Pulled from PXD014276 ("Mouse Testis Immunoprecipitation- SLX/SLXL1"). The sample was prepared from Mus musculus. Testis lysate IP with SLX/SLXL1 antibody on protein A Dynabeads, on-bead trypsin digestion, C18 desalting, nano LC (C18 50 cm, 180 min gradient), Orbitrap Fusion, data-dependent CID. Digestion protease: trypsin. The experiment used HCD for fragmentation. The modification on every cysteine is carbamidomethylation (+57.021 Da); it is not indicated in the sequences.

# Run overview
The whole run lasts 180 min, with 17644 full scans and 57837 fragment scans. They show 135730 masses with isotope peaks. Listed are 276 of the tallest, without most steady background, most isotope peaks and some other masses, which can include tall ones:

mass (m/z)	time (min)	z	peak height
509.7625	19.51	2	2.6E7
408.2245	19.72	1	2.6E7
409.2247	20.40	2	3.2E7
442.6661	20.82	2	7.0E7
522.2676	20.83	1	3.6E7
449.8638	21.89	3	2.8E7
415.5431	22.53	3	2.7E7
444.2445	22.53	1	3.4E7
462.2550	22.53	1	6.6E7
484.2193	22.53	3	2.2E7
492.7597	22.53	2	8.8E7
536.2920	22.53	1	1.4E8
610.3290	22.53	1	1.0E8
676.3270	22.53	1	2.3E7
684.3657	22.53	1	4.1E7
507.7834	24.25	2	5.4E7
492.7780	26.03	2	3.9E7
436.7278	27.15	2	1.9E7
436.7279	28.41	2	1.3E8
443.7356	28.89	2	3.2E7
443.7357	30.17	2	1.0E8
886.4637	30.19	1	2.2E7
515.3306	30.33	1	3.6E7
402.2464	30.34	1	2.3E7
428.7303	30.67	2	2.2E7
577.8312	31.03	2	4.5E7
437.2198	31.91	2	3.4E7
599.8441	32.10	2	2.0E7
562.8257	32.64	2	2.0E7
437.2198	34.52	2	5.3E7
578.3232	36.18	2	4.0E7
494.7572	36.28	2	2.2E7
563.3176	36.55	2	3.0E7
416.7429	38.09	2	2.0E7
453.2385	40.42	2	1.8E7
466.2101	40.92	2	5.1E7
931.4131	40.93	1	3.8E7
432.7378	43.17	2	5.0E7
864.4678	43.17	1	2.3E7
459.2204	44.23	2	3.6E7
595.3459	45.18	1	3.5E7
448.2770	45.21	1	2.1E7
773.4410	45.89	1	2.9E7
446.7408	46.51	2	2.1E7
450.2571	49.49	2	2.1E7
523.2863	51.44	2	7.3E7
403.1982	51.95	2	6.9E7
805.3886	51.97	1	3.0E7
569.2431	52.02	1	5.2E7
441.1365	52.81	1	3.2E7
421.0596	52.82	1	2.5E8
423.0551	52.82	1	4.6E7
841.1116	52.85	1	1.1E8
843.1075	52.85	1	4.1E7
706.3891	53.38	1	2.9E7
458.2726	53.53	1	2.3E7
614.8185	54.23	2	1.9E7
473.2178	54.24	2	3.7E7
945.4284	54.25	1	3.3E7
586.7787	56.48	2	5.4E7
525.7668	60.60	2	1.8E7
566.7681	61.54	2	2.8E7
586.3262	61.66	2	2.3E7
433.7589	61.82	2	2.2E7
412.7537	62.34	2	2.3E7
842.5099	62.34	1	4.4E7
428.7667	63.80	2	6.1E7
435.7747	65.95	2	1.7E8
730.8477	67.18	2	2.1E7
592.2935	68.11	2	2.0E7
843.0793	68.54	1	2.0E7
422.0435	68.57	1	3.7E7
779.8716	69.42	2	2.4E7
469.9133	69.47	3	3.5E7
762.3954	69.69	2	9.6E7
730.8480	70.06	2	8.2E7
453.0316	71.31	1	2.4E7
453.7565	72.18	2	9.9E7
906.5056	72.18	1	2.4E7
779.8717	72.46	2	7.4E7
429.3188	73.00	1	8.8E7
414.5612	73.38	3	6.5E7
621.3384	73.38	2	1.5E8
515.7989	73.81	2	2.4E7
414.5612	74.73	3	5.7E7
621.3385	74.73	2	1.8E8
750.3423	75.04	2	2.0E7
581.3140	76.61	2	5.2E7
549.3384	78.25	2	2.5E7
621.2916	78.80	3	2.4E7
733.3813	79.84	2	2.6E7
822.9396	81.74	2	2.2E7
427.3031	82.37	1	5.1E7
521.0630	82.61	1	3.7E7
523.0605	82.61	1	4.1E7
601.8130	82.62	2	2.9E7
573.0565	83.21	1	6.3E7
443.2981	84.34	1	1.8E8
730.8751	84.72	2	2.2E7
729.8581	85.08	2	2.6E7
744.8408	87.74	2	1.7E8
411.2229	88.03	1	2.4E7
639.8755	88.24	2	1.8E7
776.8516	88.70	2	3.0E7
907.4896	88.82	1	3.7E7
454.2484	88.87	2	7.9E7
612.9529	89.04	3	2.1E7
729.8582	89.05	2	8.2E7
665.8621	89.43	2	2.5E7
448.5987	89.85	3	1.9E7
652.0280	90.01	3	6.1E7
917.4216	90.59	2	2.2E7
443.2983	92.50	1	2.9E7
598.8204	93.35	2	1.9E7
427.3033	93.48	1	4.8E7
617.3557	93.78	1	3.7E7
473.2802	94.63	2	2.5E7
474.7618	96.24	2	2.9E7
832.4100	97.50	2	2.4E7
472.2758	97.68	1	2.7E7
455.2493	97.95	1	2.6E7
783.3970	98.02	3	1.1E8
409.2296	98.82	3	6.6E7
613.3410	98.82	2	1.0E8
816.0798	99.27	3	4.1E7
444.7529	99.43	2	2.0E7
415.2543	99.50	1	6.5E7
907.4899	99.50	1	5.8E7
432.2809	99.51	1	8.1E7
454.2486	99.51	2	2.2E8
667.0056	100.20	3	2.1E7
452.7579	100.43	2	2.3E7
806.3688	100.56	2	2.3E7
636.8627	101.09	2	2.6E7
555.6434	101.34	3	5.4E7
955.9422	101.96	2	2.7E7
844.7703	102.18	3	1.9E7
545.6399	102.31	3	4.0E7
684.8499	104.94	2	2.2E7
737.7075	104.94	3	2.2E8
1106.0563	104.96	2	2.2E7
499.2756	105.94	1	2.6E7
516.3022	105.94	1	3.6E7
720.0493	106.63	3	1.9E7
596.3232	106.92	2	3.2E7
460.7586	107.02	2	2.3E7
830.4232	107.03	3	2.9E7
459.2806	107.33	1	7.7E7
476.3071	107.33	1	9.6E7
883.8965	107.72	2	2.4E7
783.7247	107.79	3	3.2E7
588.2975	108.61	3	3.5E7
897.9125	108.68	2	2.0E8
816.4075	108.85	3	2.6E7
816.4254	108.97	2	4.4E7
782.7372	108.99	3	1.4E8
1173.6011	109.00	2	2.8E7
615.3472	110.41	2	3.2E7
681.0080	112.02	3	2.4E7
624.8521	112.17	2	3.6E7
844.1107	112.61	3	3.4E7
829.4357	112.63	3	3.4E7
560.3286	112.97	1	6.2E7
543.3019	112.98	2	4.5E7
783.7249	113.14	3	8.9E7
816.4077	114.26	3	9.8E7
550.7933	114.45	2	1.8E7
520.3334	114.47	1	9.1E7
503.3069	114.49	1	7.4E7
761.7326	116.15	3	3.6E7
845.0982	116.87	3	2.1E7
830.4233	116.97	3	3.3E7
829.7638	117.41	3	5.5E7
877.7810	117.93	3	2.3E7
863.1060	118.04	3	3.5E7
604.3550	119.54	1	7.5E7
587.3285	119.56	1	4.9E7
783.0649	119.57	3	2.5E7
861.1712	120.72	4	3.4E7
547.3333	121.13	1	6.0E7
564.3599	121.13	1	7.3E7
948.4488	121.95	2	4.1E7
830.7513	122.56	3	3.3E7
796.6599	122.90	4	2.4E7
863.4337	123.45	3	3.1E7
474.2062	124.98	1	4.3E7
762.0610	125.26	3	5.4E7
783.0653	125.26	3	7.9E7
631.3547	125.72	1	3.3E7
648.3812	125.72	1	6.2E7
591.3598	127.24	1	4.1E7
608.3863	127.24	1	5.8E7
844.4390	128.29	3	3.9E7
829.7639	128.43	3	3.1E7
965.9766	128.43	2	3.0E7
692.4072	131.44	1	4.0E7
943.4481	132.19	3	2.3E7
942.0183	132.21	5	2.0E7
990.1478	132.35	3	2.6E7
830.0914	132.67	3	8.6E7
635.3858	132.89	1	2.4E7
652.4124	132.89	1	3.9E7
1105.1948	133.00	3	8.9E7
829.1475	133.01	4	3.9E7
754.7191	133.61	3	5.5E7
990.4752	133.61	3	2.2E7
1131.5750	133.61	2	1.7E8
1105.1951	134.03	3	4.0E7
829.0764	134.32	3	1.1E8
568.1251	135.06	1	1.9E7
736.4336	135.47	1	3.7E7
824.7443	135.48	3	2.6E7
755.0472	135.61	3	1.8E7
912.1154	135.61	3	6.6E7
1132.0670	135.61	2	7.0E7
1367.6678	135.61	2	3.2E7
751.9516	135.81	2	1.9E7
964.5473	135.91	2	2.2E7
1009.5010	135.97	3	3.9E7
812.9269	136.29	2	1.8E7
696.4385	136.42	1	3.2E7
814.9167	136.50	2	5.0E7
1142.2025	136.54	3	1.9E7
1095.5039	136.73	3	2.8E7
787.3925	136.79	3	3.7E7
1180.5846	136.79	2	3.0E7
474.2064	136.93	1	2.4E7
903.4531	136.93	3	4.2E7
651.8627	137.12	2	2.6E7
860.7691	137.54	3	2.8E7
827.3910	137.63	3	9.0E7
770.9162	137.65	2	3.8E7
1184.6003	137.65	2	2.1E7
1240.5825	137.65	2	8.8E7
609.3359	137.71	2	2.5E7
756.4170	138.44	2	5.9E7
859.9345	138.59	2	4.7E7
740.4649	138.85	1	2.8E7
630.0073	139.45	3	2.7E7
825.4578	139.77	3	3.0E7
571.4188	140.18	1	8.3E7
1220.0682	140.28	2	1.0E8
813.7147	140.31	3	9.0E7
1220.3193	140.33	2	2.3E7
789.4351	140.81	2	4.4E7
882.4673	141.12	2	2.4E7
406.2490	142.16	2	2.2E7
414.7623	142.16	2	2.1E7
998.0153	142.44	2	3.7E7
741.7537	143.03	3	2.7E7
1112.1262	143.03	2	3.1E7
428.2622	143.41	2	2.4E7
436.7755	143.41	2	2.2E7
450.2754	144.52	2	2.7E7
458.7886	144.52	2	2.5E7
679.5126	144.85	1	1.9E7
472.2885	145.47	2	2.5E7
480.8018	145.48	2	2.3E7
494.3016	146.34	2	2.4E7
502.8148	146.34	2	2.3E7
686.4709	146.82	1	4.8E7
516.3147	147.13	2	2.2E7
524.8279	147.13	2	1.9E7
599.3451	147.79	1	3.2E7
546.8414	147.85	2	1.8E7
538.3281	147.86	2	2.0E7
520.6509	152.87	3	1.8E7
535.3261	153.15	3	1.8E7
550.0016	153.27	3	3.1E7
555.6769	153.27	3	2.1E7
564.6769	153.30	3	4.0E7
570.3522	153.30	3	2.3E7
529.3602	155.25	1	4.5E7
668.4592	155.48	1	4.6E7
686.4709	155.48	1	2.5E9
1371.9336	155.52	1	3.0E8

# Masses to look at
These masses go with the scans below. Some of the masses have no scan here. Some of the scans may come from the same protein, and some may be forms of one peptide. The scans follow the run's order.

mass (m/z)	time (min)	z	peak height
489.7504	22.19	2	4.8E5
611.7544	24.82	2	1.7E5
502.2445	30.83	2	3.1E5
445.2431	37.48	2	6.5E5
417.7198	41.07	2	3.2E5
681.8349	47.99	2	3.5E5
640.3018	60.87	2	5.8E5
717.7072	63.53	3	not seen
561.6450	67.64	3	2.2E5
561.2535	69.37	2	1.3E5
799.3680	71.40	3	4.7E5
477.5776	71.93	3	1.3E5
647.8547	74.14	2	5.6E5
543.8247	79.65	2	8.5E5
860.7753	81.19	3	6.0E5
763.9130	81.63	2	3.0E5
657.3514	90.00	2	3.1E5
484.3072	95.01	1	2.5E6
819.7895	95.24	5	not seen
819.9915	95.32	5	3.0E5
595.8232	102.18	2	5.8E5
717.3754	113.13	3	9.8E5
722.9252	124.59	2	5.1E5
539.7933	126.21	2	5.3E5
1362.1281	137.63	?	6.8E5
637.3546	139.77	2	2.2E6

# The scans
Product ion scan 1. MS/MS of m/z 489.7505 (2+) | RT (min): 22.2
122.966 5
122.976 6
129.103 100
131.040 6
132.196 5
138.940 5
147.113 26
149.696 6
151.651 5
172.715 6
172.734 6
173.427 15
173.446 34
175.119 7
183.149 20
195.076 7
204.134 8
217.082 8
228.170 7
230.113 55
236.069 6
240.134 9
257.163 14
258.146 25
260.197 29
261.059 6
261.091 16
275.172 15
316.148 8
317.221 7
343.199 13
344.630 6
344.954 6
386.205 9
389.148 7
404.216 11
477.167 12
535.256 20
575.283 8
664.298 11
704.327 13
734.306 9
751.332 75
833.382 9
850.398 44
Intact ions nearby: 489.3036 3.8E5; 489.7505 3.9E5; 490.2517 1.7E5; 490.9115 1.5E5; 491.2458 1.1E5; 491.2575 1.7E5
Putative peptide: KVSEMEQK
Estimated confidence: 0.99
Runners-up: n/a
Explained peaks:
129.103 → y1-H2O
147.113 → y1
228.170 → b2
257.163 → y2-H2O
258.146 → y2-NH3
275.172 → y2
316.148 → int. VSE
386.205 → y3-H2O
389.148 → int. MEQ
404.216 → y3
477.167 → int. SEME
535.256 → y4
575.283 → b5
664.298 → y5
704.327 → b6
734.306 → y6-NH3
751.332 → y6
833.382 → y7-NH3
850.398 → y7

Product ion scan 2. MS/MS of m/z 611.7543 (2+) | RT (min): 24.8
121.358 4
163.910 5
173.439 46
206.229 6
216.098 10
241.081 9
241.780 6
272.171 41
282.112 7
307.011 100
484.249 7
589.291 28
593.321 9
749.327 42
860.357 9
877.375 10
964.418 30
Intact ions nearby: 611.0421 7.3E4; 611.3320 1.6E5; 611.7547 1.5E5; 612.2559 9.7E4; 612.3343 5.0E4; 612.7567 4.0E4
Putative peptide: EESQCSTEPR
Estimated confidence: 0.99
Runners-up: n/a
Explained peaks:
216.098 → int. SQ
241.081 → b2-H2O
272.171 → y2
484.249 → y4-H2O
589.291 → y5
749.327 → y6
860.357 → y7-NH3
877.375 → y7
964.418 → y8

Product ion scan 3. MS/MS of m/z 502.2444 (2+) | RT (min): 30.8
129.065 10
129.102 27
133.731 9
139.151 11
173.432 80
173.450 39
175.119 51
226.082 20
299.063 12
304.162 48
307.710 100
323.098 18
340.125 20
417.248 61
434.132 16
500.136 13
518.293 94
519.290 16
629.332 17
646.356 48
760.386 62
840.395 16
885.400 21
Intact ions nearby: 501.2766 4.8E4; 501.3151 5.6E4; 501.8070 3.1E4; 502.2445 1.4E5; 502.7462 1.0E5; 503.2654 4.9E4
Putative peptide: ENNQTLER
Estimated confidence: 0.99
Runners-up: n/a
Explained peaks:
175.119 → y1
226.082 → b2-H2O
304.162 → y2
340.125 → b3-H2O
417.248 → y3
518.293 → y4
629.332 → y5-NH3
646.356 → y5
760.386 → y6

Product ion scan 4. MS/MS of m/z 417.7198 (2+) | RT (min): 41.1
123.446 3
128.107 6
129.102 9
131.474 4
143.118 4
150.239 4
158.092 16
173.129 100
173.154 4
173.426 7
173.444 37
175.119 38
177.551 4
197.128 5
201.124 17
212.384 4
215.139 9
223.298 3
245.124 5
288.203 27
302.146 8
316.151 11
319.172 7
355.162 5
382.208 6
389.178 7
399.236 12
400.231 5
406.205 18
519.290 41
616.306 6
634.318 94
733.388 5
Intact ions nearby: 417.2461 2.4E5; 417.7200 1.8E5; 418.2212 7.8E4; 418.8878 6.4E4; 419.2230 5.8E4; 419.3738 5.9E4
Putative peptide: TVDLSGSR
Estimated confidence: 0.99
Runners-up: n/a
Explained peaks:
158.092 → y1-NH3
173.129 → a2
175.119 → y1
201.124 → b2
245.124 → y2-NH3
302.146 → y3-NH3
316.151 → b3
319.172 → y3
389.178 → y4-NH3
406.205 → y4
519.290 → y5
616.306 → y6-H2O
634.318 → y6
733.388 → y7

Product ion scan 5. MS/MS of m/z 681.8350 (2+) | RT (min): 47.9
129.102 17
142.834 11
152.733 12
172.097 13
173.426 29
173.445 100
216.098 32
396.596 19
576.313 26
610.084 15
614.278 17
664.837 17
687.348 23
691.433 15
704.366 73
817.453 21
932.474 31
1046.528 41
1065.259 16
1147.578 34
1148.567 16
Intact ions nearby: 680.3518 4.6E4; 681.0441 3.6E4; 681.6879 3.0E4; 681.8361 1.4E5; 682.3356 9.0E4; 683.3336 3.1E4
Putative peptide: TNTNDIQNSSLR
Estimated confidence: 0.99
Runners-up: n/a
Explained peaks:
216.098 → b2
576.313 → y5
687.348 → y6-NH3
704.366 → y6
817.453 → y7
932.474 → y8
1046.528 → y9
1147.578 → y10

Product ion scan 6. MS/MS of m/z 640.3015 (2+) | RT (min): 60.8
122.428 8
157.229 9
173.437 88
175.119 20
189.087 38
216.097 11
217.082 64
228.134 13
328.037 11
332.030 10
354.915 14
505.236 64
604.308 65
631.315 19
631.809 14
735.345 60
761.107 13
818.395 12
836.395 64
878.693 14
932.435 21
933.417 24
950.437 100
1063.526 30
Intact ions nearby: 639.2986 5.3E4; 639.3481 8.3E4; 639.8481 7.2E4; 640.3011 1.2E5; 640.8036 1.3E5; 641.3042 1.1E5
Putative peptide: SEINTMVSQDR
Estimated confidence: 0.99
Runners-up: n/a
Explained peaks:
175.119 → y1
189.087 → a2
216.097 → int. NT
217.082 → b2
228.134 → int. IN
505.236 → y4
604.308 → y5
735.345 → y6
836.395 → y7
932.435 → y8-H2O
933.417 → y8-NH3
950.437 → y8
1063.526 → y9

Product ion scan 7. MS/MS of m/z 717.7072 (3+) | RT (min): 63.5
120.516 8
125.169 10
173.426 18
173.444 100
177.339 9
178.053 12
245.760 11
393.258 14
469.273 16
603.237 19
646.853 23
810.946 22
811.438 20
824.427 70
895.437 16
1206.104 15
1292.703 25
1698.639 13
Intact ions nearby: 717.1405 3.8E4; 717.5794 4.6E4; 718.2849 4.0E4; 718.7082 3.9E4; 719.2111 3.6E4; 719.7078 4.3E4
Putative peptide: SENSINTLPTAAKPAPSPAER
Estimated confidence: 0.60
Runners-up: another sequence or form [0.40]
Explained peaks:
469.273 → int. PTAAK
646.853 → y13++
810.946 → y16++
824.427 → y8
1292.703 → y13

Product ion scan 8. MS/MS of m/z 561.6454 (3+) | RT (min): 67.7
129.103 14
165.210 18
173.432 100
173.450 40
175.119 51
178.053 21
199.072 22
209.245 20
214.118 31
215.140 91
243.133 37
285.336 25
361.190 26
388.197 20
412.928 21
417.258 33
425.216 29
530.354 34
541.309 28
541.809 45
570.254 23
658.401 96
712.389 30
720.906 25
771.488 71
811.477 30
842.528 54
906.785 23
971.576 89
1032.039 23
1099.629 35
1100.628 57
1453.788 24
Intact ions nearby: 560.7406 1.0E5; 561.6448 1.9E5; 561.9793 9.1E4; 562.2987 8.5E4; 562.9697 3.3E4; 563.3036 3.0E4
Putative peptide: LEQNVQEAIQLNKR
Estimated confidence: 0.99
Runners-up: n/a
Explained peaks:
175.119 → y1
214.118 → int. NV
215.140 → a2
243.133 → b2
417.258 → y3
530.354 → y4
541.309 → y9-H2O++
541.809 → y9-NH3++
658.401 → y5
712.389 → y12-NH3++
720.906 → y12++
771.488 → y6
842.528 → y7
971.576 → y8
1099.629 → y9

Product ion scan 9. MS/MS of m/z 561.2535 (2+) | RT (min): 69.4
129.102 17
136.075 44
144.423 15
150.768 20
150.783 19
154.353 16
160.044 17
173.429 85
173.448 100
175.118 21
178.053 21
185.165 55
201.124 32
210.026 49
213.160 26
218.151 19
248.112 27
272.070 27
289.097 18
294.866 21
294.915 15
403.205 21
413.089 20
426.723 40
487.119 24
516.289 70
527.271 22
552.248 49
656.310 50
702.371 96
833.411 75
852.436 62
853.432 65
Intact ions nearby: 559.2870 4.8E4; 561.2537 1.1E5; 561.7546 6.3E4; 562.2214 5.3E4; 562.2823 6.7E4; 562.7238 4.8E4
Putative peptide: QCMWLNNR
Estimated confidence: 0.99
Runners-up: n/a
Explained peaks:
175.118 → y1
272.070 → b2-NH3
289.097 → b2
403.205 → y3
516.289 → y4
552.248 → precursor-H2O++
702.371 → y5
833.411 → y6

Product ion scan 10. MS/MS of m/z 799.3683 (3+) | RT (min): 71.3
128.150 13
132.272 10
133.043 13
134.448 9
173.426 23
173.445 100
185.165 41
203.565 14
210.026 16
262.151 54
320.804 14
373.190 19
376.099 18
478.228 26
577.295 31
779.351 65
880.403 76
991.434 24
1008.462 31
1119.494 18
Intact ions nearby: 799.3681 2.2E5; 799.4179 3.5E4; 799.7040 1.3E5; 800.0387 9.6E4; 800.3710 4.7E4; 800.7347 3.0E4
Putative peptide: VLCLDKDATDQEQTSDVTDSR
Estimated confidence: 0.90
Runners-up: n/a
Explained peaks:
133.043 → imm C(cam)
185.165 → a2
262.151 → y2
373.190 → b3
478.228 → y4
577.295 → y5
779.351 → y7
880.403 → y8
991.434 → y9-NH3
1008.462 → y9
1119.494 → y10-H2O

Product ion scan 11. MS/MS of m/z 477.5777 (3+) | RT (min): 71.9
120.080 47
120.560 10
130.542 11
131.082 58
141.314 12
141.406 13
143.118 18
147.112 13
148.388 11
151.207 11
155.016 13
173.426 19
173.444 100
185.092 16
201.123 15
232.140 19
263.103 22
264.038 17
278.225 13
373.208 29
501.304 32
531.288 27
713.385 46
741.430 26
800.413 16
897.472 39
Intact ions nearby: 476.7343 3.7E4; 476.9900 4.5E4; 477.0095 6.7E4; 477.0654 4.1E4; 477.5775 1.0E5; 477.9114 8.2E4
Putative peptide: SAFDLPSPDKPEK
Estimated confidence: 0.98
Runners-up: n/a
Explained peaks:
120.080 → imm F
131.082 → a2
147.112 → y1
185.092 → int. PS
263.103 → int. FD
373.208 → y3
501.304 → y4
713.385 → y6
800.413 → y7
897.472 → y8

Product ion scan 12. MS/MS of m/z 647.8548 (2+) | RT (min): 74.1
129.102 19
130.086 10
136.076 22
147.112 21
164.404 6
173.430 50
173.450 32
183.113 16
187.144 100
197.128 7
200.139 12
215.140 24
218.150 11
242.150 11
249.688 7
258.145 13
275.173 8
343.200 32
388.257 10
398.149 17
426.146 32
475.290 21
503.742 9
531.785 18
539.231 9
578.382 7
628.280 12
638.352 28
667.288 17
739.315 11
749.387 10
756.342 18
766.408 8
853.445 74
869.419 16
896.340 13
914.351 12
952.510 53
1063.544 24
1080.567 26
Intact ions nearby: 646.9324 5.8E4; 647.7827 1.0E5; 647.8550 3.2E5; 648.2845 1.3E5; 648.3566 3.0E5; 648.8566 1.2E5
Putative peptide: TLQVSQYSLQK
Estimated confidence: 0.99
Runners-up: n/a
Explained peaks:
129.102 → y1-H2O
130.086 → y1-NH3
136.076 → imm Y
147.112 → y1
187.144 → a2
197.128 → b2-H2O
215.140 → b2
242.150 → int. LQ
258.145 → y2-NH3
275.173 → y2
343.200 → b3
388.257 → y3
475.290 → y4
531.785 → y9-H2O++
638.352 → y5
749.387 → y6-NH3
766.408 → y6
853.445 → y7
952.510 → y8
1063.544 → y9-NH3
1080.567 → y9

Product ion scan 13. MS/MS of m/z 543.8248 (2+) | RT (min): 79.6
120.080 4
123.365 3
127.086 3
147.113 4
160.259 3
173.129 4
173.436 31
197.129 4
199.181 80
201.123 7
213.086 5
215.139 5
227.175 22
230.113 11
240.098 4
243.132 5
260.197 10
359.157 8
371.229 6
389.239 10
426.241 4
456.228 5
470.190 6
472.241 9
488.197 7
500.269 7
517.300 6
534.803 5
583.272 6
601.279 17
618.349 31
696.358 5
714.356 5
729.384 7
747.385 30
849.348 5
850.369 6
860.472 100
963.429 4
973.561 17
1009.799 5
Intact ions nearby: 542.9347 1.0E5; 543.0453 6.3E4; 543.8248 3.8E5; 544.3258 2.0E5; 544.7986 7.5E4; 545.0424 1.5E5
Putative peptide: IILETQELK
Estimated confidence: 0.99
Runners-up: n/a
Explained peaks:
147.113 → y1
199.181 → a2
215.139 → int. LE-CO
227.175 → b2
230.113 → int. TQ
243.132 → int. LE
260.197 → y2
359.157 → int. ETQ
371.229 → y3-H2O
389.239 → y3
472.241 → int. LETQ
488.197 → int. ETQE
500.269 → y4-NH3
517.300 → y4
618.349 → y5
729.384 → y6-H2O
747.385 → y6
860.472 → y7
973.561 → y8

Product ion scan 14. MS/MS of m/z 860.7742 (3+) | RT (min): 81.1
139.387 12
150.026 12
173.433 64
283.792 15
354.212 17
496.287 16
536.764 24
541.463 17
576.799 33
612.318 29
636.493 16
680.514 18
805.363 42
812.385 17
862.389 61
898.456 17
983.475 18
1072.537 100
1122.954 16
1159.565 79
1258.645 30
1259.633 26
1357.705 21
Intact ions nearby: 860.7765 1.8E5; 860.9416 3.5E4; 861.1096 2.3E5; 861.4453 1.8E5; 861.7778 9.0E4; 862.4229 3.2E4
Putative peptide: APQKPGGTIACAAVVSPLGPSASSDNK
Estimated confidence: 0.90
Runners-up: n/a
Explained peaks:
536.764 → y11++
576.799 → b12++
612.318 → b13++
805.363 → y8
862.389 → y9
1072.537 → y11
1159.565 → y12
1258.645 → y13
1357.705 → y14

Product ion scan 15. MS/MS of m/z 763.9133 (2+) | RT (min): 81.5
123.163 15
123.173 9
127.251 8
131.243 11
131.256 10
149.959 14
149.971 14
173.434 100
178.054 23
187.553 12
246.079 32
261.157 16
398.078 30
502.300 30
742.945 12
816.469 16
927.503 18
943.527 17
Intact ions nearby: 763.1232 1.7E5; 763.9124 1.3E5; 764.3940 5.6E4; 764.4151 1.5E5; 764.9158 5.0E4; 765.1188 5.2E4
Against scan 8, this peptide measures about 156.10 Da lighter. Shifted by that mass: that scan's y3 to 261.157 (y2 here), y5 to 502.300 (y4 here), y9 to 943.527 (y8 here).
Putative peptide: LEQNVQEAIQLNK
Estimated confidence: 0.90
Runners-up: n/a
Explained peaks:
261.157 → y2
502.300 → y4
943.527 → y8

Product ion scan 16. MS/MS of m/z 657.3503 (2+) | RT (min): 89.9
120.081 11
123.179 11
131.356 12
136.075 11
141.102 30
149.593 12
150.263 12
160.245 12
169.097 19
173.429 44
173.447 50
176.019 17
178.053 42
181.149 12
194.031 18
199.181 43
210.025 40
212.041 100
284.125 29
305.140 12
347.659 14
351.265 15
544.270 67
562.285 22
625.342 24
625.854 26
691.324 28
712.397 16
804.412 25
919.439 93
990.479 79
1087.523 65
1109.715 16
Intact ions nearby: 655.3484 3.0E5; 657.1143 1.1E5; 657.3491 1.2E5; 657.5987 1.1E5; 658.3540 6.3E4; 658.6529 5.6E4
Putative peptide: LLPADLENATEK
Estimated confidence: 0.99
Runners-up: n/a
Explained peaks:
141.102 → int. PA-CO
169.097 → int. PA
199.181 → a2
284.125 → int. PAD
544.270 → y10++
562.285 → y5
691.324 → y6
804.412 → y7
919.439 → y8
990.479 → y9
1087.523 → y10

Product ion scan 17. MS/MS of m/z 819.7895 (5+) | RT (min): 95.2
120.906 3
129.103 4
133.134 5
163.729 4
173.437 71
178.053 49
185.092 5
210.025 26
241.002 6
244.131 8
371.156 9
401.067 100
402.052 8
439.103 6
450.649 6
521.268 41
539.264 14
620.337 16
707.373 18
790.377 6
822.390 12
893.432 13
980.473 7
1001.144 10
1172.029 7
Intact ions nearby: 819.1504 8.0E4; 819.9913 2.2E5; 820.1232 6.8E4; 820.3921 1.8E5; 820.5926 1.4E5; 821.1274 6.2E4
Putative peptide: DKTEALN[Deamidated]GILSGGTCHEGQLEEAHLSPATPSADSVSTSAR
Estimated confidence: 0.55
Runners-up: another sequence or form [0.45]
Explained peaks:
244.131 → b2
371.156 → int. PSAD
521.268 → y5
539.264 → y11++
620.337 → y6
707.373 → y7
822.390 → y8
893.432 → y9
980.473 → y10

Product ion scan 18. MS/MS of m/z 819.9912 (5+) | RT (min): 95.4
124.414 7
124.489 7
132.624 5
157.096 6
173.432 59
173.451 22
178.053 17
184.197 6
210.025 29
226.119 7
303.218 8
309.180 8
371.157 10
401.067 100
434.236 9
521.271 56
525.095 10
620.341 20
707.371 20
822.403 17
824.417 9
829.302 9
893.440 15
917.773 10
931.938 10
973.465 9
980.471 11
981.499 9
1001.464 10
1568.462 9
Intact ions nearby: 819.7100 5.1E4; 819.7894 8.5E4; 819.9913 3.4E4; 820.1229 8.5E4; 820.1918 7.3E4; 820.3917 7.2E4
Putative peptide: DKTEALN[Deamidated]GILSGGTCHEGQLEEAHLSPATPSADSVSTSAR at M+1
Estimated confidence: 0.55
Runners-up: another sequence or form [0.45]
Explained peaks:
226.119 → b2-H2O
371.157 → int. PSAD
434.236 → y4
521.271 → y5
620.341 → y6
707.371 → y7
822.403 → y8
893.440 → y9
980.471 → y10

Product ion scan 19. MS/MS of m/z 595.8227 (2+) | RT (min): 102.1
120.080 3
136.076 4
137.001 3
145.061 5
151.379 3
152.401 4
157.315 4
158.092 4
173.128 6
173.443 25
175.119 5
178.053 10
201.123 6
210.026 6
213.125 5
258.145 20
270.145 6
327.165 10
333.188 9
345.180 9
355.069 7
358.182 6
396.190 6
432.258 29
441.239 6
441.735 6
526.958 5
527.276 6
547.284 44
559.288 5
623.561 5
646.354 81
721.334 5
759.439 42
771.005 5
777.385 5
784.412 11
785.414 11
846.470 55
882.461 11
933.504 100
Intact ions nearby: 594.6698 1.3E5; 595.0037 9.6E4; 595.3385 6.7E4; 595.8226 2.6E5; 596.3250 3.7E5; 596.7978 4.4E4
Putative peptide: SGLSSLVDVTGR
Estimated confidence: 0.99
Runners-up: n/a
Explained peaks:
145.061 → b2
158.092 → y1-NH3
173.128 → int. LS-CO
175.119 → y1
201.123 → int. LS
258.145 → b3
327.165 → b4-H2O
333.188 → y3
345.180 → b4
432.258 → y4
547.284 → y5
646.354 → y6
759.439 → y7
846.470 → y8
933.504 → y9

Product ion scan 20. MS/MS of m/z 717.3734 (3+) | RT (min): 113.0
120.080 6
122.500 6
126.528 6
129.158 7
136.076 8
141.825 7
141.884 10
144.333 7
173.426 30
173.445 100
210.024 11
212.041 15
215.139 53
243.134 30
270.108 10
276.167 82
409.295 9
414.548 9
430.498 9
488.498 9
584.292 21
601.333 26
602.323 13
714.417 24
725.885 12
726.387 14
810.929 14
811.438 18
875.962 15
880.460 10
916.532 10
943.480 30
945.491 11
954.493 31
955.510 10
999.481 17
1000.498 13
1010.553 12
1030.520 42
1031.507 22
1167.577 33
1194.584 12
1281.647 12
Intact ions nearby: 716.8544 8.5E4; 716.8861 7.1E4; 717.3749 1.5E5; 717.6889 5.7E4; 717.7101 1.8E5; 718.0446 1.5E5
Putative peptide: LEGTEGLGLLHSGGDIPLDTR
Estimated confidence: 0.99
Runners-up: n/a
Explained peaks:
215.139 → a2
243.134 → b2
276.167 → y2
584.292 → y11++
601.333 → y5
714.417 → y6
725.885 → y14++
726.387 → y14++ isotope
810.929 → y16++
811.438 → y7-H2O
880.460 → b18++
943.480 → y9
945.491 → y19-H2O++
954.493 → y19++
1030.520 → y10
1167.577 → y11

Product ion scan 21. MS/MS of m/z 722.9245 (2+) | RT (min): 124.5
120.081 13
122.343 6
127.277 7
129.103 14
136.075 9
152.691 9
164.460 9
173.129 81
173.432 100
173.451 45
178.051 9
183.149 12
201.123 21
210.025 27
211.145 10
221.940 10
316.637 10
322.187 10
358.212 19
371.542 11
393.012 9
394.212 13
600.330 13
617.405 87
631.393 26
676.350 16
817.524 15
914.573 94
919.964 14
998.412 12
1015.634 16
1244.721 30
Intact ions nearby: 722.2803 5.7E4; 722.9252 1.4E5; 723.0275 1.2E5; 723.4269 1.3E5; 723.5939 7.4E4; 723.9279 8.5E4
Putative peptide: TVGTATPSIPLFLK
Estimated confidence: 0.90
Runners-up: n/a
Explained peaks:
120.081 → imm F
129.103 → y1-H2O
173.129 → a2
183.149 → int. IP-CO
201.123 → b2
211.145 → int. IP
358.212 → int. PLF
617.405 → y5
817.524 → y7
914.573 → y8
1015.634 → y9
1244.721 → y12

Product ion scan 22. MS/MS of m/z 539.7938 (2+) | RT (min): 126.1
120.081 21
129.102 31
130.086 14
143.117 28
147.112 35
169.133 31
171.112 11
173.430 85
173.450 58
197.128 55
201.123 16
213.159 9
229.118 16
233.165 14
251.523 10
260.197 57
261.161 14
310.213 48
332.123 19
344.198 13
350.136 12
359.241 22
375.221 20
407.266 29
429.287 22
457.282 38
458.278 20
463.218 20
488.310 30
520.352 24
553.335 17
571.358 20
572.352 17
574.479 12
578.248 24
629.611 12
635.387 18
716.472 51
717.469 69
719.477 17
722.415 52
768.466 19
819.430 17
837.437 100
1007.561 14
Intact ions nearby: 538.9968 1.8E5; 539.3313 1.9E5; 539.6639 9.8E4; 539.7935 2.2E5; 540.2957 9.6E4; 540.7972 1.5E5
Putative peptide: AGLDSFLDIK
Estimated confidence: 0.99
Runners-up: n/a
Explained peaks:
120.081 → imm F
129.102 → y1-H2O
130.086 → y1-NH3
147.112 → y1
260.197 → y2
332.123 → int. DSF-H2O
350.136 → int. DSF
375.221 → y3
463.218 → int. LDSF
488.310 → y4
635.387 → y5
722.415 → y6
819.430 → y7-H2O
837.437 → y7

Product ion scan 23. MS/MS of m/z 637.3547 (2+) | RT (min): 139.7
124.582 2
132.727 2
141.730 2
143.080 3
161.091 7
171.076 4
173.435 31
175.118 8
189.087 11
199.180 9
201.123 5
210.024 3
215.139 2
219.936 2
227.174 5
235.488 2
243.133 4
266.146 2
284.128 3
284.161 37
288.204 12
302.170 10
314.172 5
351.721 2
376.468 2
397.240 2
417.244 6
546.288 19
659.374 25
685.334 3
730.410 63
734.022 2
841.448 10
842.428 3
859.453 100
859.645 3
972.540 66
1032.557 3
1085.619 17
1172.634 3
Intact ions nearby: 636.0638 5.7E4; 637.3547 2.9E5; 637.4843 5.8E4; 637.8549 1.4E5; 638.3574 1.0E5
Putative peptide: TSLLEALEELR
Estimated confidence: 0.99
Runners-up: n/a
Explained peaks:
161.091 → a2
171.076 → b2-H2O
175.118 → y1
189.087 → b2
199.180 → int. LL-CO
201.123 → int. SL
215.139 → int. LE-CO
227.174 → int. LL
243.133 → int. LE
284.161 → b3-H2O
288.204 → y2
302.170 → b3
314.172 → int. LEA
397.240 → b4-H2O
417.244 → y3
546.288 → y4
659.374 → y5
730.410 → y6
841.448 → y7-H2O
842.428 → y7-NH3
859.453 → y7
972.540 → y8
1085.619 → y9

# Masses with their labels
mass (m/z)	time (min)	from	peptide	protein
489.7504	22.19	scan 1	KVSEMEQK	Ccdc73
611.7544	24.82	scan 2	EESQCSTEPR	Ccdc73
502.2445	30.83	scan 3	ENNQTLER	Ccdc73
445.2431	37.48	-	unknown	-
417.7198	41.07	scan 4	TVDLSGSR	Ccdc73
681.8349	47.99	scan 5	TNTNDIQNSSLR	Ccdc73
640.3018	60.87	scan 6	SEINTMVSQDR	Ccdc73
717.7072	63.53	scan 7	SENSINTLPTAAKPAPSPAER (uncertain)	Ccdc73, if the peptide is right
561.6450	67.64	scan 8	LEQNVQEAIQLNKR	Ccdc73
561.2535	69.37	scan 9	QCMWLNNR	Ccdc73
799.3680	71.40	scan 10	VLCLDKDATDQEQTSDVTDSR	Ccdc73
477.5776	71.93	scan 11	SAFDLPSPDKPEK	Ccdc73
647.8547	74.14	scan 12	TLQVSQYSLQK	Ccdc73
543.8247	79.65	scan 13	IILETQELK	Ccdc73
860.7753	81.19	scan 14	APQKPGGTIACAAVVSPLGPSASSDNK	Ccdc73
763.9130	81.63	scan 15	LEQNVQEAIQLNK	Ccdc73
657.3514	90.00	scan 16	LLPADLENATEK	Ccdc73
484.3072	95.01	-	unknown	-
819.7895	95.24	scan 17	DKTEALN[Deamidated]GILSGGTCHEGQLEEAHLSPATPSADSVSTSAR (uncertain)	Ccdc73, if the peptide is right
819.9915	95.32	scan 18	DKTEALN[Deamidated]GILSGGTCHEGQLEEAHLSPATPSADSVSTSAR at M+1 (uncertain)	Ccdc73, if the peptide is right
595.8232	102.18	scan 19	SGLSSLVDVTGR	Ccdc73
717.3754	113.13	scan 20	LEGTEGLGLLHSGGDIPLDTR	Ccdc73
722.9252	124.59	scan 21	TVGTATPSIPLFLK	Ccdc73
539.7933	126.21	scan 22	AGLDSFLDIK	Ccdc73
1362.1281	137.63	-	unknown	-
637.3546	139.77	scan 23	TSLLEALEELR	Ccdc73

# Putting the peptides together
- Scans 1, 2, 3, 4, 5, 6, 8, 9, 10, 11, 12, 13, 14, 15, 16, 19, 20, 21, 22 and 23: 20 peptides of Coiled-coil domain-containing protein 73 (Ccdc73, Q8CDM4). These scans cover residues 33-43, 59-67, 129-147, 186-199, 311-318, 468-478, 488-508, 551-571, 606-617, 627-636, 668-677, 686-712, 743-754, 810-829, 870-882, 903-916 and 919-926 of its 1066 residues. Scans 7, 17 and 18 may belong here too.